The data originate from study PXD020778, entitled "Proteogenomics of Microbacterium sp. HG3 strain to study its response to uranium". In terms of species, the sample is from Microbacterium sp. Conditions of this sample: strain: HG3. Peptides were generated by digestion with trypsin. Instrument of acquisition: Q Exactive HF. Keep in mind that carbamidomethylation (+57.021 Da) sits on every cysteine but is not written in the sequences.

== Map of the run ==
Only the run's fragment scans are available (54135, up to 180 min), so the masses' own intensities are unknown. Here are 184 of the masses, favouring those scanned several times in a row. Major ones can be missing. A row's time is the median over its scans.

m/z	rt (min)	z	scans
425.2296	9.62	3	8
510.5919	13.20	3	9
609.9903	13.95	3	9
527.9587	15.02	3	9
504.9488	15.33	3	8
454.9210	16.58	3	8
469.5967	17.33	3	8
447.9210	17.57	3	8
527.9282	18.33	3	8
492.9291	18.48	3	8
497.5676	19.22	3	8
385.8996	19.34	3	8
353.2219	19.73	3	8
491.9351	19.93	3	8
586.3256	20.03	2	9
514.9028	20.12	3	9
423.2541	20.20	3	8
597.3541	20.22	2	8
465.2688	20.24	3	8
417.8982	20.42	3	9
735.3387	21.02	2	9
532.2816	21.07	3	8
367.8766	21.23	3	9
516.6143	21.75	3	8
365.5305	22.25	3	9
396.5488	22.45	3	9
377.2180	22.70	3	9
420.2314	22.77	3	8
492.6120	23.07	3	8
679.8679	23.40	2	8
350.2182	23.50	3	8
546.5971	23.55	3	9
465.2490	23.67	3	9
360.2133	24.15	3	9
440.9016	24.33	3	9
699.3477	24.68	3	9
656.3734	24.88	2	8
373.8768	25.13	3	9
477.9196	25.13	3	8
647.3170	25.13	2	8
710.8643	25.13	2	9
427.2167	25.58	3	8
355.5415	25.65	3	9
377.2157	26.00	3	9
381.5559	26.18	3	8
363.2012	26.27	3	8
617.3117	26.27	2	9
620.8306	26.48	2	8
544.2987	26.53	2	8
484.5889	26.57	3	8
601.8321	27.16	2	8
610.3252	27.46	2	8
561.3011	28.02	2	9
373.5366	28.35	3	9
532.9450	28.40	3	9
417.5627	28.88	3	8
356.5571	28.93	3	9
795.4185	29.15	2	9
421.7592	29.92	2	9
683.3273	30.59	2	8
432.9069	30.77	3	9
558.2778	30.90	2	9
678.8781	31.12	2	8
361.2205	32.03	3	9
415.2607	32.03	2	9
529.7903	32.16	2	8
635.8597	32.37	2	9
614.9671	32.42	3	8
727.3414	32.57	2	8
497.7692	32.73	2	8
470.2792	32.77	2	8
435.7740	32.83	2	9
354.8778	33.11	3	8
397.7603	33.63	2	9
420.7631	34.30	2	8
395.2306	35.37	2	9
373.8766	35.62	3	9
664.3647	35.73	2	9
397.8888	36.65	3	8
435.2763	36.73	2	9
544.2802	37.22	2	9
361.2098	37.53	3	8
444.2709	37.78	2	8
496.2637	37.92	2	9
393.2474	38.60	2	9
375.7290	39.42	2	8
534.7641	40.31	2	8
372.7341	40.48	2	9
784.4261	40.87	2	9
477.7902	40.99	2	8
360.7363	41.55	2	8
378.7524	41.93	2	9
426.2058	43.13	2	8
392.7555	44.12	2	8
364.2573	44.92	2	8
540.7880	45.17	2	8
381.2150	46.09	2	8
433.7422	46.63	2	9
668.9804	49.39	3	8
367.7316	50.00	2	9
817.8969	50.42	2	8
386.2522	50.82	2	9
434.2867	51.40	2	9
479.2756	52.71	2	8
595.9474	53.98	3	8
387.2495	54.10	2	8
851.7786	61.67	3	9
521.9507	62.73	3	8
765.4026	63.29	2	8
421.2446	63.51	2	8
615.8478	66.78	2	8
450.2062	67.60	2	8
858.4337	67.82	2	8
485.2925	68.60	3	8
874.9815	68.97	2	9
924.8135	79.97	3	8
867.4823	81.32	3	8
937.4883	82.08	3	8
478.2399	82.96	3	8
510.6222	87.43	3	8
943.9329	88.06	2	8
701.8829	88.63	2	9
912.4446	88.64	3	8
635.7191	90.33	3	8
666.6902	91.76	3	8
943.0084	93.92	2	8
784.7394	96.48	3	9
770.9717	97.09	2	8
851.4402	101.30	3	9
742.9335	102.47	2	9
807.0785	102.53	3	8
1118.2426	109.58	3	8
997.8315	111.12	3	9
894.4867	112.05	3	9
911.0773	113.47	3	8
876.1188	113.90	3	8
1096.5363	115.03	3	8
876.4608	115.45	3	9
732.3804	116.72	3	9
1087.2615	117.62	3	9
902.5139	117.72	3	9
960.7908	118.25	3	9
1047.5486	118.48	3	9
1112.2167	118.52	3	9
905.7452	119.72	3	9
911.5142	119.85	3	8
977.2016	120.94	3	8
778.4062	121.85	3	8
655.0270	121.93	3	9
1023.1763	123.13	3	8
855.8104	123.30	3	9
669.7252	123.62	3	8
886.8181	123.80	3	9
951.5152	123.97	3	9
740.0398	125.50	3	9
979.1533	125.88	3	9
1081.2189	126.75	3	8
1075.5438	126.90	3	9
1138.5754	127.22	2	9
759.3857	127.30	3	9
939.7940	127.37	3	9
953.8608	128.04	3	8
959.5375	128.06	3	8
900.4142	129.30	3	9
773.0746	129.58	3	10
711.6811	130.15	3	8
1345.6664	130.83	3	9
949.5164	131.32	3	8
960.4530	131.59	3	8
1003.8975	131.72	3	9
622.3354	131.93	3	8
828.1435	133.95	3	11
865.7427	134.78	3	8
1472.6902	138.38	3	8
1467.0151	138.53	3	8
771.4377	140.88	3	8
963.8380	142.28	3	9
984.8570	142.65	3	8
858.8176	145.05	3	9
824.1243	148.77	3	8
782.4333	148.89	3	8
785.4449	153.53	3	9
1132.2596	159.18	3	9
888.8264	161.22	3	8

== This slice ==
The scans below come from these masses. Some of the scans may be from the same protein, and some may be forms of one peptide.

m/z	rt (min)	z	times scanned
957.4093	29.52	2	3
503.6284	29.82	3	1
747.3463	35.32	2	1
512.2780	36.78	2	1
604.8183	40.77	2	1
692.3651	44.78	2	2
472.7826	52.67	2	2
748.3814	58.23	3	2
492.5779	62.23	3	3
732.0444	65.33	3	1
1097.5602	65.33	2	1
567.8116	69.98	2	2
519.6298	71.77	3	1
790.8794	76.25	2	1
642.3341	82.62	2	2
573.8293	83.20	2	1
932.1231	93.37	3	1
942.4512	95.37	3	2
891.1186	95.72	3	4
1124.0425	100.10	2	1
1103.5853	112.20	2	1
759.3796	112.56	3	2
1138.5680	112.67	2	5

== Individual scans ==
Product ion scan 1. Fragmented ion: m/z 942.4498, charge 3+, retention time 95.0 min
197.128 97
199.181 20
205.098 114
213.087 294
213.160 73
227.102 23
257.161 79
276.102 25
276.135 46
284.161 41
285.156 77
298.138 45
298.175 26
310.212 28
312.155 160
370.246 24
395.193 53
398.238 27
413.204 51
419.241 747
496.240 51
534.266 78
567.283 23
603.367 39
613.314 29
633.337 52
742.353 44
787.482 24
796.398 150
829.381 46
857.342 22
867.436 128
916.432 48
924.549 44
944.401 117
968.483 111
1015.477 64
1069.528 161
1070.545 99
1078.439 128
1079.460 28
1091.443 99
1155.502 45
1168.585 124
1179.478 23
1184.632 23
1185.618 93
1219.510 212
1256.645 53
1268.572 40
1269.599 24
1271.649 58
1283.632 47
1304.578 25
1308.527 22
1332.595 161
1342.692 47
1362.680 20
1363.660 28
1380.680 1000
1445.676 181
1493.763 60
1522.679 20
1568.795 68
What each peak is:
* 1380.680 = y12
* 419.241 = y3
* 213.087 = internal PD
* 1219.510 = b11
* 1445.676 = b13
* 1332.595 = b12
* 1069.528 = y9
* 312.155 = internal PDV
* 796.398 = y6
* 867.436 = y7
* 1168.585 = y10
* 944.401 = b9
* 205.098 = b2
* 968.483 = y8
* 1091.443 = b10
* 534.266 = y4
* 1015.477 = b19^2
* 1493.763 = y13
* 633.337 = y5
* 413.204 = internal PDVT
* 1283.632 = y11
* 276.135 = b3
* 829.381 = b8
* 1155.502 = b11-CH4SO
* 742.353 = b7
* 613.314 = b6
* 1363.660 = y12-NH3
* 276.102 = internal M(ox)Q
* 1362.680 = y12-H2O
Top hit: GFASIHESDM(ox)QLIPDVTTAYVDPFR (confidence 0.99)

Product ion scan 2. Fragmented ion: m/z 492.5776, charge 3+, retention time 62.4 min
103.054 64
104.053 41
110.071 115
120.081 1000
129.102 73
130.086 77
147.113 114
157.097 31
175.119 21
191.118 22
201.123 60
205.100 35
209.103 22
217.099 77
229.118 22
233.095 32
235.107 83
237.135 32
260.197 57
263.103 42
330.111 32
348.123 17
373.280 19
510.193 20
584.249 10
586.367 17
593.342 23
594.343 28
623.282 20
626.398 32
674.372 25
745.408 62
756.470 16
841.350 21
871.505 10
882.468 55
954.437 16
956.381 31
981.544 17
What each peak is:
* 120.081 = F immonium
* 110.071 = H immonium
* 147.113 = y1
* 235.107 = a2
* 130.086 = y1-NH3
* 129.102 = y1-H2O
* 745.408 = y7
* 201.123 = internal DI-CO
* 260.197 = y2
* 882.468 = y8
* 263.103 = b2
* 104.053 = M immonium
* 205.100 = internal TM-CO
* 233.095 = internal TM
* 330.111 = internal DTM-H2O
* 237.135 = internal VH
* 674.372 = y6
* 209.103 = internal HA
* 229.118 = internal DI
* 373.280 = y3
* 348.123 = internal DTM
* 981.544 = y9
Top hit: FDTMVHAADDILK (confidence 0.99)

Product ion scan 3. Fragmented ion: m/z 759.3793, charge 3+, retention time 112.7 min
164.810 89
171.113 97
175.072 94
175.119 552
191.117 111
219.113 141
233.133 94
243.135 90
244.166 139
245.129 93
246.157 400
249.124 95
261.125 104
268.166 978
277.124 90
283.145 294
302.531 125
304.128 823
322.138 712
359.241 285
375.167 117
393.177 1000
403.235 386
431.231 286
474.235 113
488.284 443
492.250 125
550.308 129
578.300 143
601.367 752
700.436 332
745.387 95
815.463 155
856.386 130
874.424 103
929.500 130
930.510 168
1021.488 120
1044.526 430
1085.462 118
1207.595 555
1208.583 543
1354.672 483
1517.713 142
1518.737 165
What each peak is:
* 393.177 = b4
* 268.166 = internal AVP
* 304.128 = b3-H2O
* 601.367 = y5
* 322.138 = b3
* 1207.595 = y10
* 175.119 = y1
* 1354.672 = y11
* 488.284 = y4
* 1044.526 = y9
* 246.157 = y2
* 700.436 = y6
* 431.231 = internal PGLY
* 359.241 = y3
* 815.463 = y7
* 578.300 = internal PGLYF
* 1517.713 = y12
* 219.113 = internal FA
* 929.500 = y8
* 492.250 = b5
* 375.167 = b4-H2O
* 474.235 = b5-H2O
* 191.117 = internal FA-CO
* 171.113 = internal AV
* 175.072 = b2
* 243.135 = internal IE
Top hit: SSFAVPGLYFYDNDVIEIAR (confidence 0.99)

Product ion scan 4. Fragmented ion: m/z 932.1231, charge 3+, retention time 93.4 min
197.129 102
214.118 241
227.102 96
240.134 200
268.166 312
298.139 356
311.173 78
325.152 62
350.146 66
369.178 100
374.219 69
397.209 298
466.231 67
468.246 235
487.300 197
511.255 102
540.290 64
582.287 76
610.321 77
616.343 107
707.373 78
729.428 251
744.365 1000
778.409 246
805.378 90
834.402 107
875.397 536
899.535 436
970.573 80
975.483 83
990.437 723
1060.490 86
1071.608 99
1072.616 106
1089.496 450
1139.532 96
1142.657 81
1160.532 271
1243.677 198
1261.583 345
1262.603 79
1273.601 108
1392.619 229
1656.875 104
What each peak is:
* 744.365 = y7
* 990.437 = y9
* 875.397 = y8
* 1089.496 = y10
* 1261.583 = y12
* 1160.532 = y11
* 214.118 = b2
* 1392.619 = y13
* 805.378 = b7
* 975.483 = b9
* 311.173 = b3
* 350.146 = internal PHD
Top hit: VNPHDIEGLKDAIMTAVDMPAGEQSR (confidence 0.90)

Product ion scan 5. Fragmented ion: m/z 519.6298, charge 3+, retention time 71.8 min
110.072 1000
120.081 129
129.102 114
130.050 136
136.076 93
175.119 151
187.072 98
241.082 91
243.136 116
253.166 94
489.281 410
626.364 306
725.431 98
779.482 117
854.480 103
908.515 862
What each peak is:
* 489.281 = y5
* 626.364 = b6
* 175.119 = y1
* 854.480 = b8
* 725.431 = b7
Top hit: ARIDGLVETLGLGSR (confidence 0.90)

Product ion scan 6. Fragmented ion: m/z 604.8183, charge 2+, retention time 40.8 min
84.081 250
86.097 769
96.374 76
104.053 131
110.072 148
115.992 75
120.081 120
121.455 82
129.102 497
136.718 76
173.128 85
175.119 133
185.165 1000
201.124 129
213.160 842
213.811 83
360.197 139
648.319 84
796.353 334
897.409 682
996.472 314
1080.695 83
What each peak is:
* 185.165 = a2
* 213.160 = b2
* 86.097 = L/I immonium
* 897.409 = y8
* 796.353 = y7
* 996.472 = y9
* 360.197 = y3
* 175.119 = y1
* 201.124 = internal VT
* 120.081 = F immonium
* 173.128 = internal VT-CO
Top hit: VLVTSFSDANR (confidence 0.99)

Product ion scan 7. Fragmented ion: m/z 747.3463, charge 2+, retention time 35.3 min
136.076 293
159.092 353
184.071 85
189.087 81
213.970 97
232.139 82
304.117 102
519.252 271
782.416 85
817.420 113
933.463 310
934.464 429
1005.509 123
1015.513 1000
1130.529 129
What each peak is:
* 159.092 = W immonium
* 933.463 = y9
* 304.117 = b3
* 189.087 = b2
Top hit: STDWAPVRAESSTS (confidence 0.60)

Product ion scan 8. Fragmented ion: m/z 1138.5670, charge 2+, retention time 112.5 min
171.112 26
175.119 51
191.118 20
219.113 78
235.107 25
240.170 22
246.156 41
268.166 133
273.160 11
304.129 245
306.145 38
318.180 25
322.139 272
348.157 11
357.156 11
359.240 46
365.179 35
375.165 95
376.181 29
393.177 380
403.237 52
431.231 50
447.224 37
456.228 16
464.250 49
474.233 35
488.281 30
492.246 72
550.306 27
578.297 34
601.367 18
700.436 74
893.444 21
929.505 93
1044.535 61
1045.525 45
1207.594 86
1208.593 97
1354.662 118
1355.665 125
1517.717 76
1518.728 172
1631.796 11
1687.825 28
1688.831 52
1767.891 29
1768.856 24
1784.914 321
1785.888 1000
The same neutral mass as scan 3, in a different charge state and at about the same time. Shared peaks include scan 3's y4, y5, y6, y8, y9, y10, y11 and y12.
What each peak is:
* 393.177 = b4
* 322.139 = b3
* 304.129 = b3-H2O
* 268.166 = internal AVP
* 1355.665 = y11+i
* 1354.662 = y11
* 1208.593 = y10+i
* 375.165 = b4-H2O
* 929.505 = y8
* 1207.594 = y10
* 219.113 = internal FA
* 1517.717 = y12
* 700.436 = y6
* 492.246 = b5
* 1044.535 = y9
* 1688.831 = y14+i
* 175.119 = y1
* 431.231 = internal PGLY
* 464.250 = a5
* 359.240 = y3
* 246.156 = y2
* 306.145 = internal SFA
* 365.179 = a4
* 474.233 = b5-H2O
* 578.297 = internal PGLYF
* 488.281 = y4
* 1687.825 = y14
* 171.112 = internal AV
* 318.180 = internal FAV
* 235.107 = internal SF
* 191.118 = internal FA-CO
* 601.367 = y5
Top hit: SSFAVPGLYFYDNDVIEIAR (confidence 0.99)

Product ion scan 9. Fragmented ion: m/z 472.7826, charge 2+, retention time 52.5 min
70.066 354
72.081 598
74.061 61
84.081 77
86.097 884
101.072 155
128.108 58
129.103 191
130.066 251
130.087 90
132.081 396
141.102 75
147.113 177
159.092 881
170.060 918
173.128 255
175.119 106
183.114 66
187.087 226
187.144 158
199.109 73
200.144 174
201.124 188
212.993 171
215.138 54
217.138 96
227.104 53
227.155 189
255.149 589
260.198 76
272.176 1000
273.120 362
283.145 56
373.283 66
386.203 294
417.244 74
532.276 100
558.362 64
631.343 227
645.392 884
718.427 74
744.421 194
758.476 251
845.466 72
What each peak is:
* 272.176 = a2
* 86.097 = L/I immonium
* 645.392 = y6
* 159.092 = W immonium
* 273.120 = internal SGQ
* 386.203 = internal ISGQ
* 758.476 = y7
* 129.103 = y1-H2O
* 147.113 = y1
* 101.072 = Q immonium
* 130.087 = y1-NH3
* 84.081 = K-NH3 immonium
* 260.198 = y2
* 373.283 = y3
* 558.362 = y5
Top hit: WISGQLLK (confidence 0.99)

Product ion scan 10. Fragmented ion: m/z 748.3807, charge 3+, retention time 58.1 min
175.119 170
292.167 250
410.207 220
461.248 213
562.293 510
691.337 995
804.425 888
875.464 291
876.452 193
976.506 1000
What each peak is:
* 976.506 = y9
* 691.337 = y6
* 804.425 = y7
* 562.293 = y5
* 875.464 = y8
* 292.167 = b2
* 461.248 = y4
* 175.119 = y1
Top hit: YKPAGTTLSNYATALETAQSR (confidence 0.90)

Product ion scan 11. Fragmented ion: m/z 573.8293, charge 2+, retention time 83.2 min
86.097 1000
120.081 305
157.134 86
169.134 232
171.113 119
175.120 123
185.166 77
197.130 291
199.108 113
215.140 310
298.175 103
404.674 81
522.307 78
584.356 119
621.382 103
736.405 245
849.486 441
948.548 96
What each peak is:
* 86.097 = L/I immonium
* 849.486 = y7
* 120.081 = F immonium
* 197.130 = internal PV
* 736.405 = y6
* 169.134 = internal PV-CO
* 175.120 = y1
* 171.113 = a2
* 199.108 = b2
* 621.382 = y5
* 298.175 = b3
* 948.548 = y8
* 522.307 = y4
Top hit: TPVLDVSLFR (confidence 0.99)

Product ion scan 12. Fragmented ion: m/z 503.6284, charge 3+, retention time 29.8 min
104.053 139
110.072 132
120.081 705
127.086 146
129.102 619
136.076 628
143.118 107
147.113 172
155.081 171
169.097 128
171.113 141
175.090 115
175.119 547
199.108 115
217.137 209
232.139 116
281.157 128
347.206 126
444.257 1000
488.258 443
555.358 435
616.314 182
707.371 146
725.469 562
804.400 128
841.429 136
What each peak is:
* 725.469 = b7
* 175.119 = y1
* 488.258 = y5
* 555.358 = b5
* 616.314 = y6
* 841.429 = y9
Top hit: RTLALLGPAQGGQAR (confidence 0.90)

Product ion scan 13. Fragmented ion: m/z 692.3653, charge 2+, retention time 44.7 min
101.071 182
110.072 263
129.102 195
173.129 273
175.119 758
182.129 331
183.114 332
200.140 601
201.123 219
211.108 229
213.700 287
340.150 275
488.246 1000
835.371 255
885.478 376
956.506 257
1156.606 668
What each peak is:
* 488.246 = y4
* 175.119 = y1
* 200.140 = a2
* 885.478 = y8
* 340.150 = b3-NH3
* 211.108 = b2-NH3
* 101.071 = a1
Top hit: QVEAAGNLLPTDR (confidence 0.90)

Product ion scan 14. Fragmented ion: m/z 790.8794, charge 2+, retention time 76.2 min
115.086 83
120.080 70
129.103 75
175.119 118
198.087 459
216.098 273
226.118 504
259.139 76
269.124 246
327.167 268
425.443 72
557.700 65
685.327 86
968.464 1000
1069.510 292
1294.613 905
What each peak is:
* 968.464 = y7
* 1294.613 = y10
* 226.118 = internal PQ
* 198.087 = b3-H2O
* 1069.510 = y8
* 216.098 = b3
* 327.167 = internal PQT
* 269.124 = b4-H2O
* 175.119 = y1
* 685.327 = y5
* 120.080 = F immonium
Top hit: AGSAPQTPWFFSER (confidence 0.90)

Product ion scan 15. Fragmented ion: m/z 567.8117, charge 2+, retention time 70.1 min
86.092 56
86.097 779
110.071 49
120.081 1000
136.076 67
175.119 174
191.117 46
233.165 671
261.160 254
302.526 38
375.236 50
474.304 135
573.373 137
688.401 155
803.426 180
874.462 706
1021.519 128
What each peak is:
* 120.081 = F immonium
* 86.097 = L/I immonium
* 874.462 = y8
* 233.165 = a2
* 261.160 = b2
* 803.426 = y7
* 175.119 = y1
* 688.401 = y6
* 573.373 = y5
* 474.304 = y4
* 375.236 = y3
Top hit: LFADDVVSLR (confidence 0.99)

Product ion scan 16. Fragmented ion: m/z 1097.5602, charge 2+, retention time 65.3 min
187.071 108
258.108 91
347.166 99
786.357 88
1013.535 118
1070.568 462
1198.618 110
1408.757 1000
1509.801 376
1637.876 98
What each peak is:
* 1408.757 = y15
* 1070.568 = y12
* 1509.801 = y16
* 1013.535 = y11
* 1198.618 = y13
* 187.071 = internal GE
* 347.166 = y3
* 1637.876 = y17
* 258.108 = internal AGE
* 786.357 = b8
Top hit: EAAGEVQTPLQGPAAASLGVGDR (confidence 0.90)

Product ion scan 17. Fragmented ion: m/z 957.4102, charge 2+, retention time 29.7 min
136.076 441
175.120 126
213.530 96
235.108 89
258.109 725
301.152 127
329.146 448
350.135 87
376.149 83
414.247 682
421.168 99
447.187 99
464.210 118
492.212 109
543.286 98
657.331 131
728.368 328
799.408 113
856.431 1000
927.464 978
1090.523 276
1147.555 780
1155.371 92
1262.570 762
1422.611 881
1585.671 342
What each peak is:
* 856.431 = y9
* 927.464 = y10
* 1422.611 = y14
* 1147.555 = y12
* 1262.570 = y13
* 258.109 = b3
* 414.247 = y4
* 329.146 = b4
* 136.076 = Y immonium
* 1585.671 = y15
* 728.368 = y7
* 1090.523 = y11
* 657.331 = y6
* 301.152 = a4
* 175.120 = y1
* 799.408 = y8
* 492.212 = b5
* 543.286 = y5
* 235.108 = internal AY
* 350.135 = internal DAY
Top hit: AADAYCDGYAGAANEPAAR (confidence 0.99)

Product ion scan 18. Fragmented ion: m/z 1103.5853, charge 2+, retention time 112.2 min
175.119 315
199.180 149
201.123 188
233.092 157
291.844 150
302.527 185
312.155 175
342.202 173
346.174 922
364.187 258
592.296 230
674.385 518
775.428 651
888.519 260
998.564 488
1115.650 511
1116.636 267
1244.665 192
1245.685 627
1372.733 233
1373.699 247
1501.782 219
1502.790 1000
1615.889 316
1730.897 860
What each peak is:
* 346.174 = b3-H2O
* 775.428 = y7
* 674.385 = y6
* 1115.650 = y10
* 175.119 = y1
* 888.519 = y8
* 364.187 = b3
* 1372.733 = y12
* 592.296 = b5
* 1501.782 = y13
* 1244.665 = y11
* 201.123 = internal SL
* 342.202 = internal LID
* 233.092 = b2-H2O
Top hit: YSLIDIEQENLLTSGLIER (confidence 0.99)

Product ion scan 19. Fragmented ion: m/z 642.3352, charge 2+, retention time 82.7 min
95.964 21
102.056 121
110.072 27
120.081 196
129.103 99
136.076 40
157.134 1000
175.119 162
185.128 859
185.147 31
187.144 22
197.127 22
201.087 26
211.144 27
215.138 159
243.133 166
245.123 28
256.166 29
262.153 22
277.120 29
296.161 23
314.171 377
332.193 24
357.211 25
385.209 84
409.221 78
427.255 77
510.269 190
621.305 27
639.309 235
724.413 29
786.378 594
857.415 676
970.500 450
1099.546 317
What each peak is:
* 157.134 = a2
* 185.128 = b2
* 857.415 = y7
* 786.378 = y6
* 970.500 = y8
* 314.171 = b3
* 1099.546 = y9
* 639.309 = y5
* 120.081 = F immonium
* 510.269 = y4
* 243.133 = internal LE
* 175.119 = y1
* 215.138 = internal LE-CO
* 102.056 = E immonium
* 409.221 = y3
* 427.255 = b4
* 277.120 = internal FE
* 245.123 = y2-NH3
* 621.305 = y5-H2O
* 296.161 = b3-H2O
* 262.153 = y2
Top hit: ALELAFETFSR (confidence 0.99)

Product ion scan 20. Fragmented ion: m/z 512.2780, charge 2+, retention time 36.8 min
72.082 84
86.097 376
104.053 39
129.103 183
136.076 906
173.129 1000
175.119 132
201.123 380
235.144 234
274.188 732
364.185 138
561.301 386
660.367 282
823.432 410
What each peak is:
* 173.129 = a2
* 136.076 = Y immonium
* 274.188 = y2
* 823.432 = y7
* 561.301 = y5
* 201.123 = b2
* 86.097 = L/I immonium
* 660.367 = y6
* 364.185 = b3
* 175.119 = y1
* 72.082 = V immonium
Top hit: SLYVTADVR (confidence 0.99)

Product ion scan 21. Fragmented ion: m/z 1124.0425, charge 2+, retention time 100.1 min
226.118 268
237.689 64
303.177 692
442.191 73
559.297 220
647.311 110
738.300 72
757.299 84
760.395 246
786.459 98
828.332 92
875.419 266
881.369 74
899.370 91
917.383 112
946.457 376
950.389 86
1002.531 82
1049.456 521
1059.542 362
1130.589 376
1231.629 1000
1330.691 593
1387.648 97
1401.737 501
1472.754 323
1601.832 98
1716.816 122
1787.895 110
What each peak is:
* 1231.629 = y12
* 303.177 = y2
* 1330.691 = y13
* 1401.737 = y14
* 946.457 = y9
* 1130.589 = y11
* 1059.542 = y10
* 1472.754 = y15
* 875.419 = y8
* 760.395 = y7
* 1716.816 = y17
* 917.383 = b10
* 647.311 = y6
* 1787.895 = y18
* 1601.832 = y16
* 828.332 = b9-H2O
* 899.370 = b10-H2O
* 757.299 = b8-H2O
* 442.191 = b5-H2O
Top hit: TGTAEADEAAVTALADLTGADQR (confidence 0.99)

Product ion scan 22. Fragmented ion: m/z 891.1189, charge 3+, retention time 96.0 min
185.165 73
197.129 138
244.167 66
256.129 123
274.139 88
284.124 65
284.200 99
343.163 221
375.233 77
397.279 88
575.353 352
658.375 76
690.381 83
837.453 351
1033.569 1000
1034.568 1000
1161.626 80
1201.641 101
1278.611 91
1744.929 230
What each peak is:
* 1033.569 = y9
* 1034.568 = y9+i
* 575.353 = y5
* 837.453 = y7
* 343.163 = b4-H2O
* 197.129 = internal PV
* 256.129 = b3-H2O
* 274.139 = b3
* 690.381 = y6
* 1161.626 = y10
* 375.233 = y3
* 284.124 = internal PAD
Top hit: TATSPADFHPLADSVQPVFDTVLSR (confidence 0.90)

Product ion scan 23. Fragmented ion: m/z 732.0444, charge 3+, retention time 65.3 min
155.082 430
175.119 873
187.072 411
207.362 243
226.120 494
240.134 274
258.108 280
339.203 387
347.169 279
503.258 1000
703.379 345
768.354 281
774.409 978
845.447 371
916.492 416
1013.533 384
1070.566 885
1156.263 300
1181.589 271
The same neutral mass as scan 16, in a different charge state and at about the same time. The peaks in common include that scan's y3, y11 and y12.
What each peak is:
* 503.258 = y5
* 774.409 = y8
* 1070.566 = y12
* 175.119 = y1
* 226.120 = internal GPA
* 155.082 = internal GP
* 916.492 = y10
* 187.072 = internal GE
* 339.203 = internal PLQ
* 1013.533 = y11
* 845.447 = y9
* 703.379 = y7
* 768.354 = b8-H2O
* 258.108 = internal AGE
* 347.169 = y3
* 240.134 = internal PAA
* 1181.589 = b12
Top hit: EAAGEVQTPLQGPAAASLGVGDR (confidence 0.90)

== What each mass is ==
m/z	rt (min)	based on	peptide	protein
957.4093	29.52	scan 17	AADAYCDGYAGAANEPAAR	-
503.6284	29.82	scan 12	RTLALLGPAQGGQAR	ruvA
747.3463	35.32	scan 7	STDWAPVRAESSTS (uncertain)	-
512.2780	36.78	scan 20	SLYVTADVR	-
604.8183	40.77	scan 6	VLVTSFSDANR	-
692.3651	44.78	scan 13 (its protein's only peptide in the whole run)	QVEAAGNLLPTDR	ADP-ribose pyrophosphatase (A0A4Y4B853) (rests on one peptide)
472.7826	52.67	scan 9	WISGQLLK	-
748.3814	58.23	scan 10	YKPAGTTLSNYATALETAQSR	-
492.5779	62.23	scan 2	FDTMVHAADDILK	glnA
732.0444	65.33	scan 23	EAAGEVQTPLQGPAAASLGVGDR	-
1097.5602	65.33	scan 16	EAAGEVQTPLQGPAAASLGVGDR	-
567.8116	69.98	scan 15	LFADDVVSLR	-
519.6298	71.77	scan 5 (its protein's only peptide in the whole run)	ARIDGLVETLGLGSR	ABC transporter ATP-binding protein (A0ACD4B812) (rests on one peptide)
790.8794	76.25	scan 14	AGSAPQTPWFFSER	-
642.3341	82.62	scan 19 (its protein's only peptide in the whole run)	ALELAFETFSR	Flagellar motor switch protein FliM (A0ACD4B8P3) (rests on one peptide)
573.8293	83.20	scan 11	TPVLDVSLFR	-
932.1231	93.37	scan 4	VNPHDIEGLKDAIMTAVDMPAGEQSR	-
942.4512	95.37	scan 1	GFASIHESDM(ox)QLIPDVTTAYVDPFR	glnA
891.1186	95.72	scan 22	TATSPADFHPLADSVQPVFDTVLSR	-
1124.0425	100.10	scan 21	TGTAEADEAAVTALADLTGADQR	-
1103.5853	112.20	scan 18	YSLIDIEQENLLTSGLIER	-
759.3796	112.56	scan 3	SSFAVPGLYFYDNDVIEIAR	-
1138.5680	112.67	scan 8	SSFAVPGLYFYDNDVIEIAR	-

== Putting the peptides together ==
- Scans 1 and 2: 2 peptides of Type I glutamate--ammonia ligase (glnA, A0ACD4BAB0, Microbacterium maritypicum). These scans cover residues 59-83 and 228-240 of its 474 residues.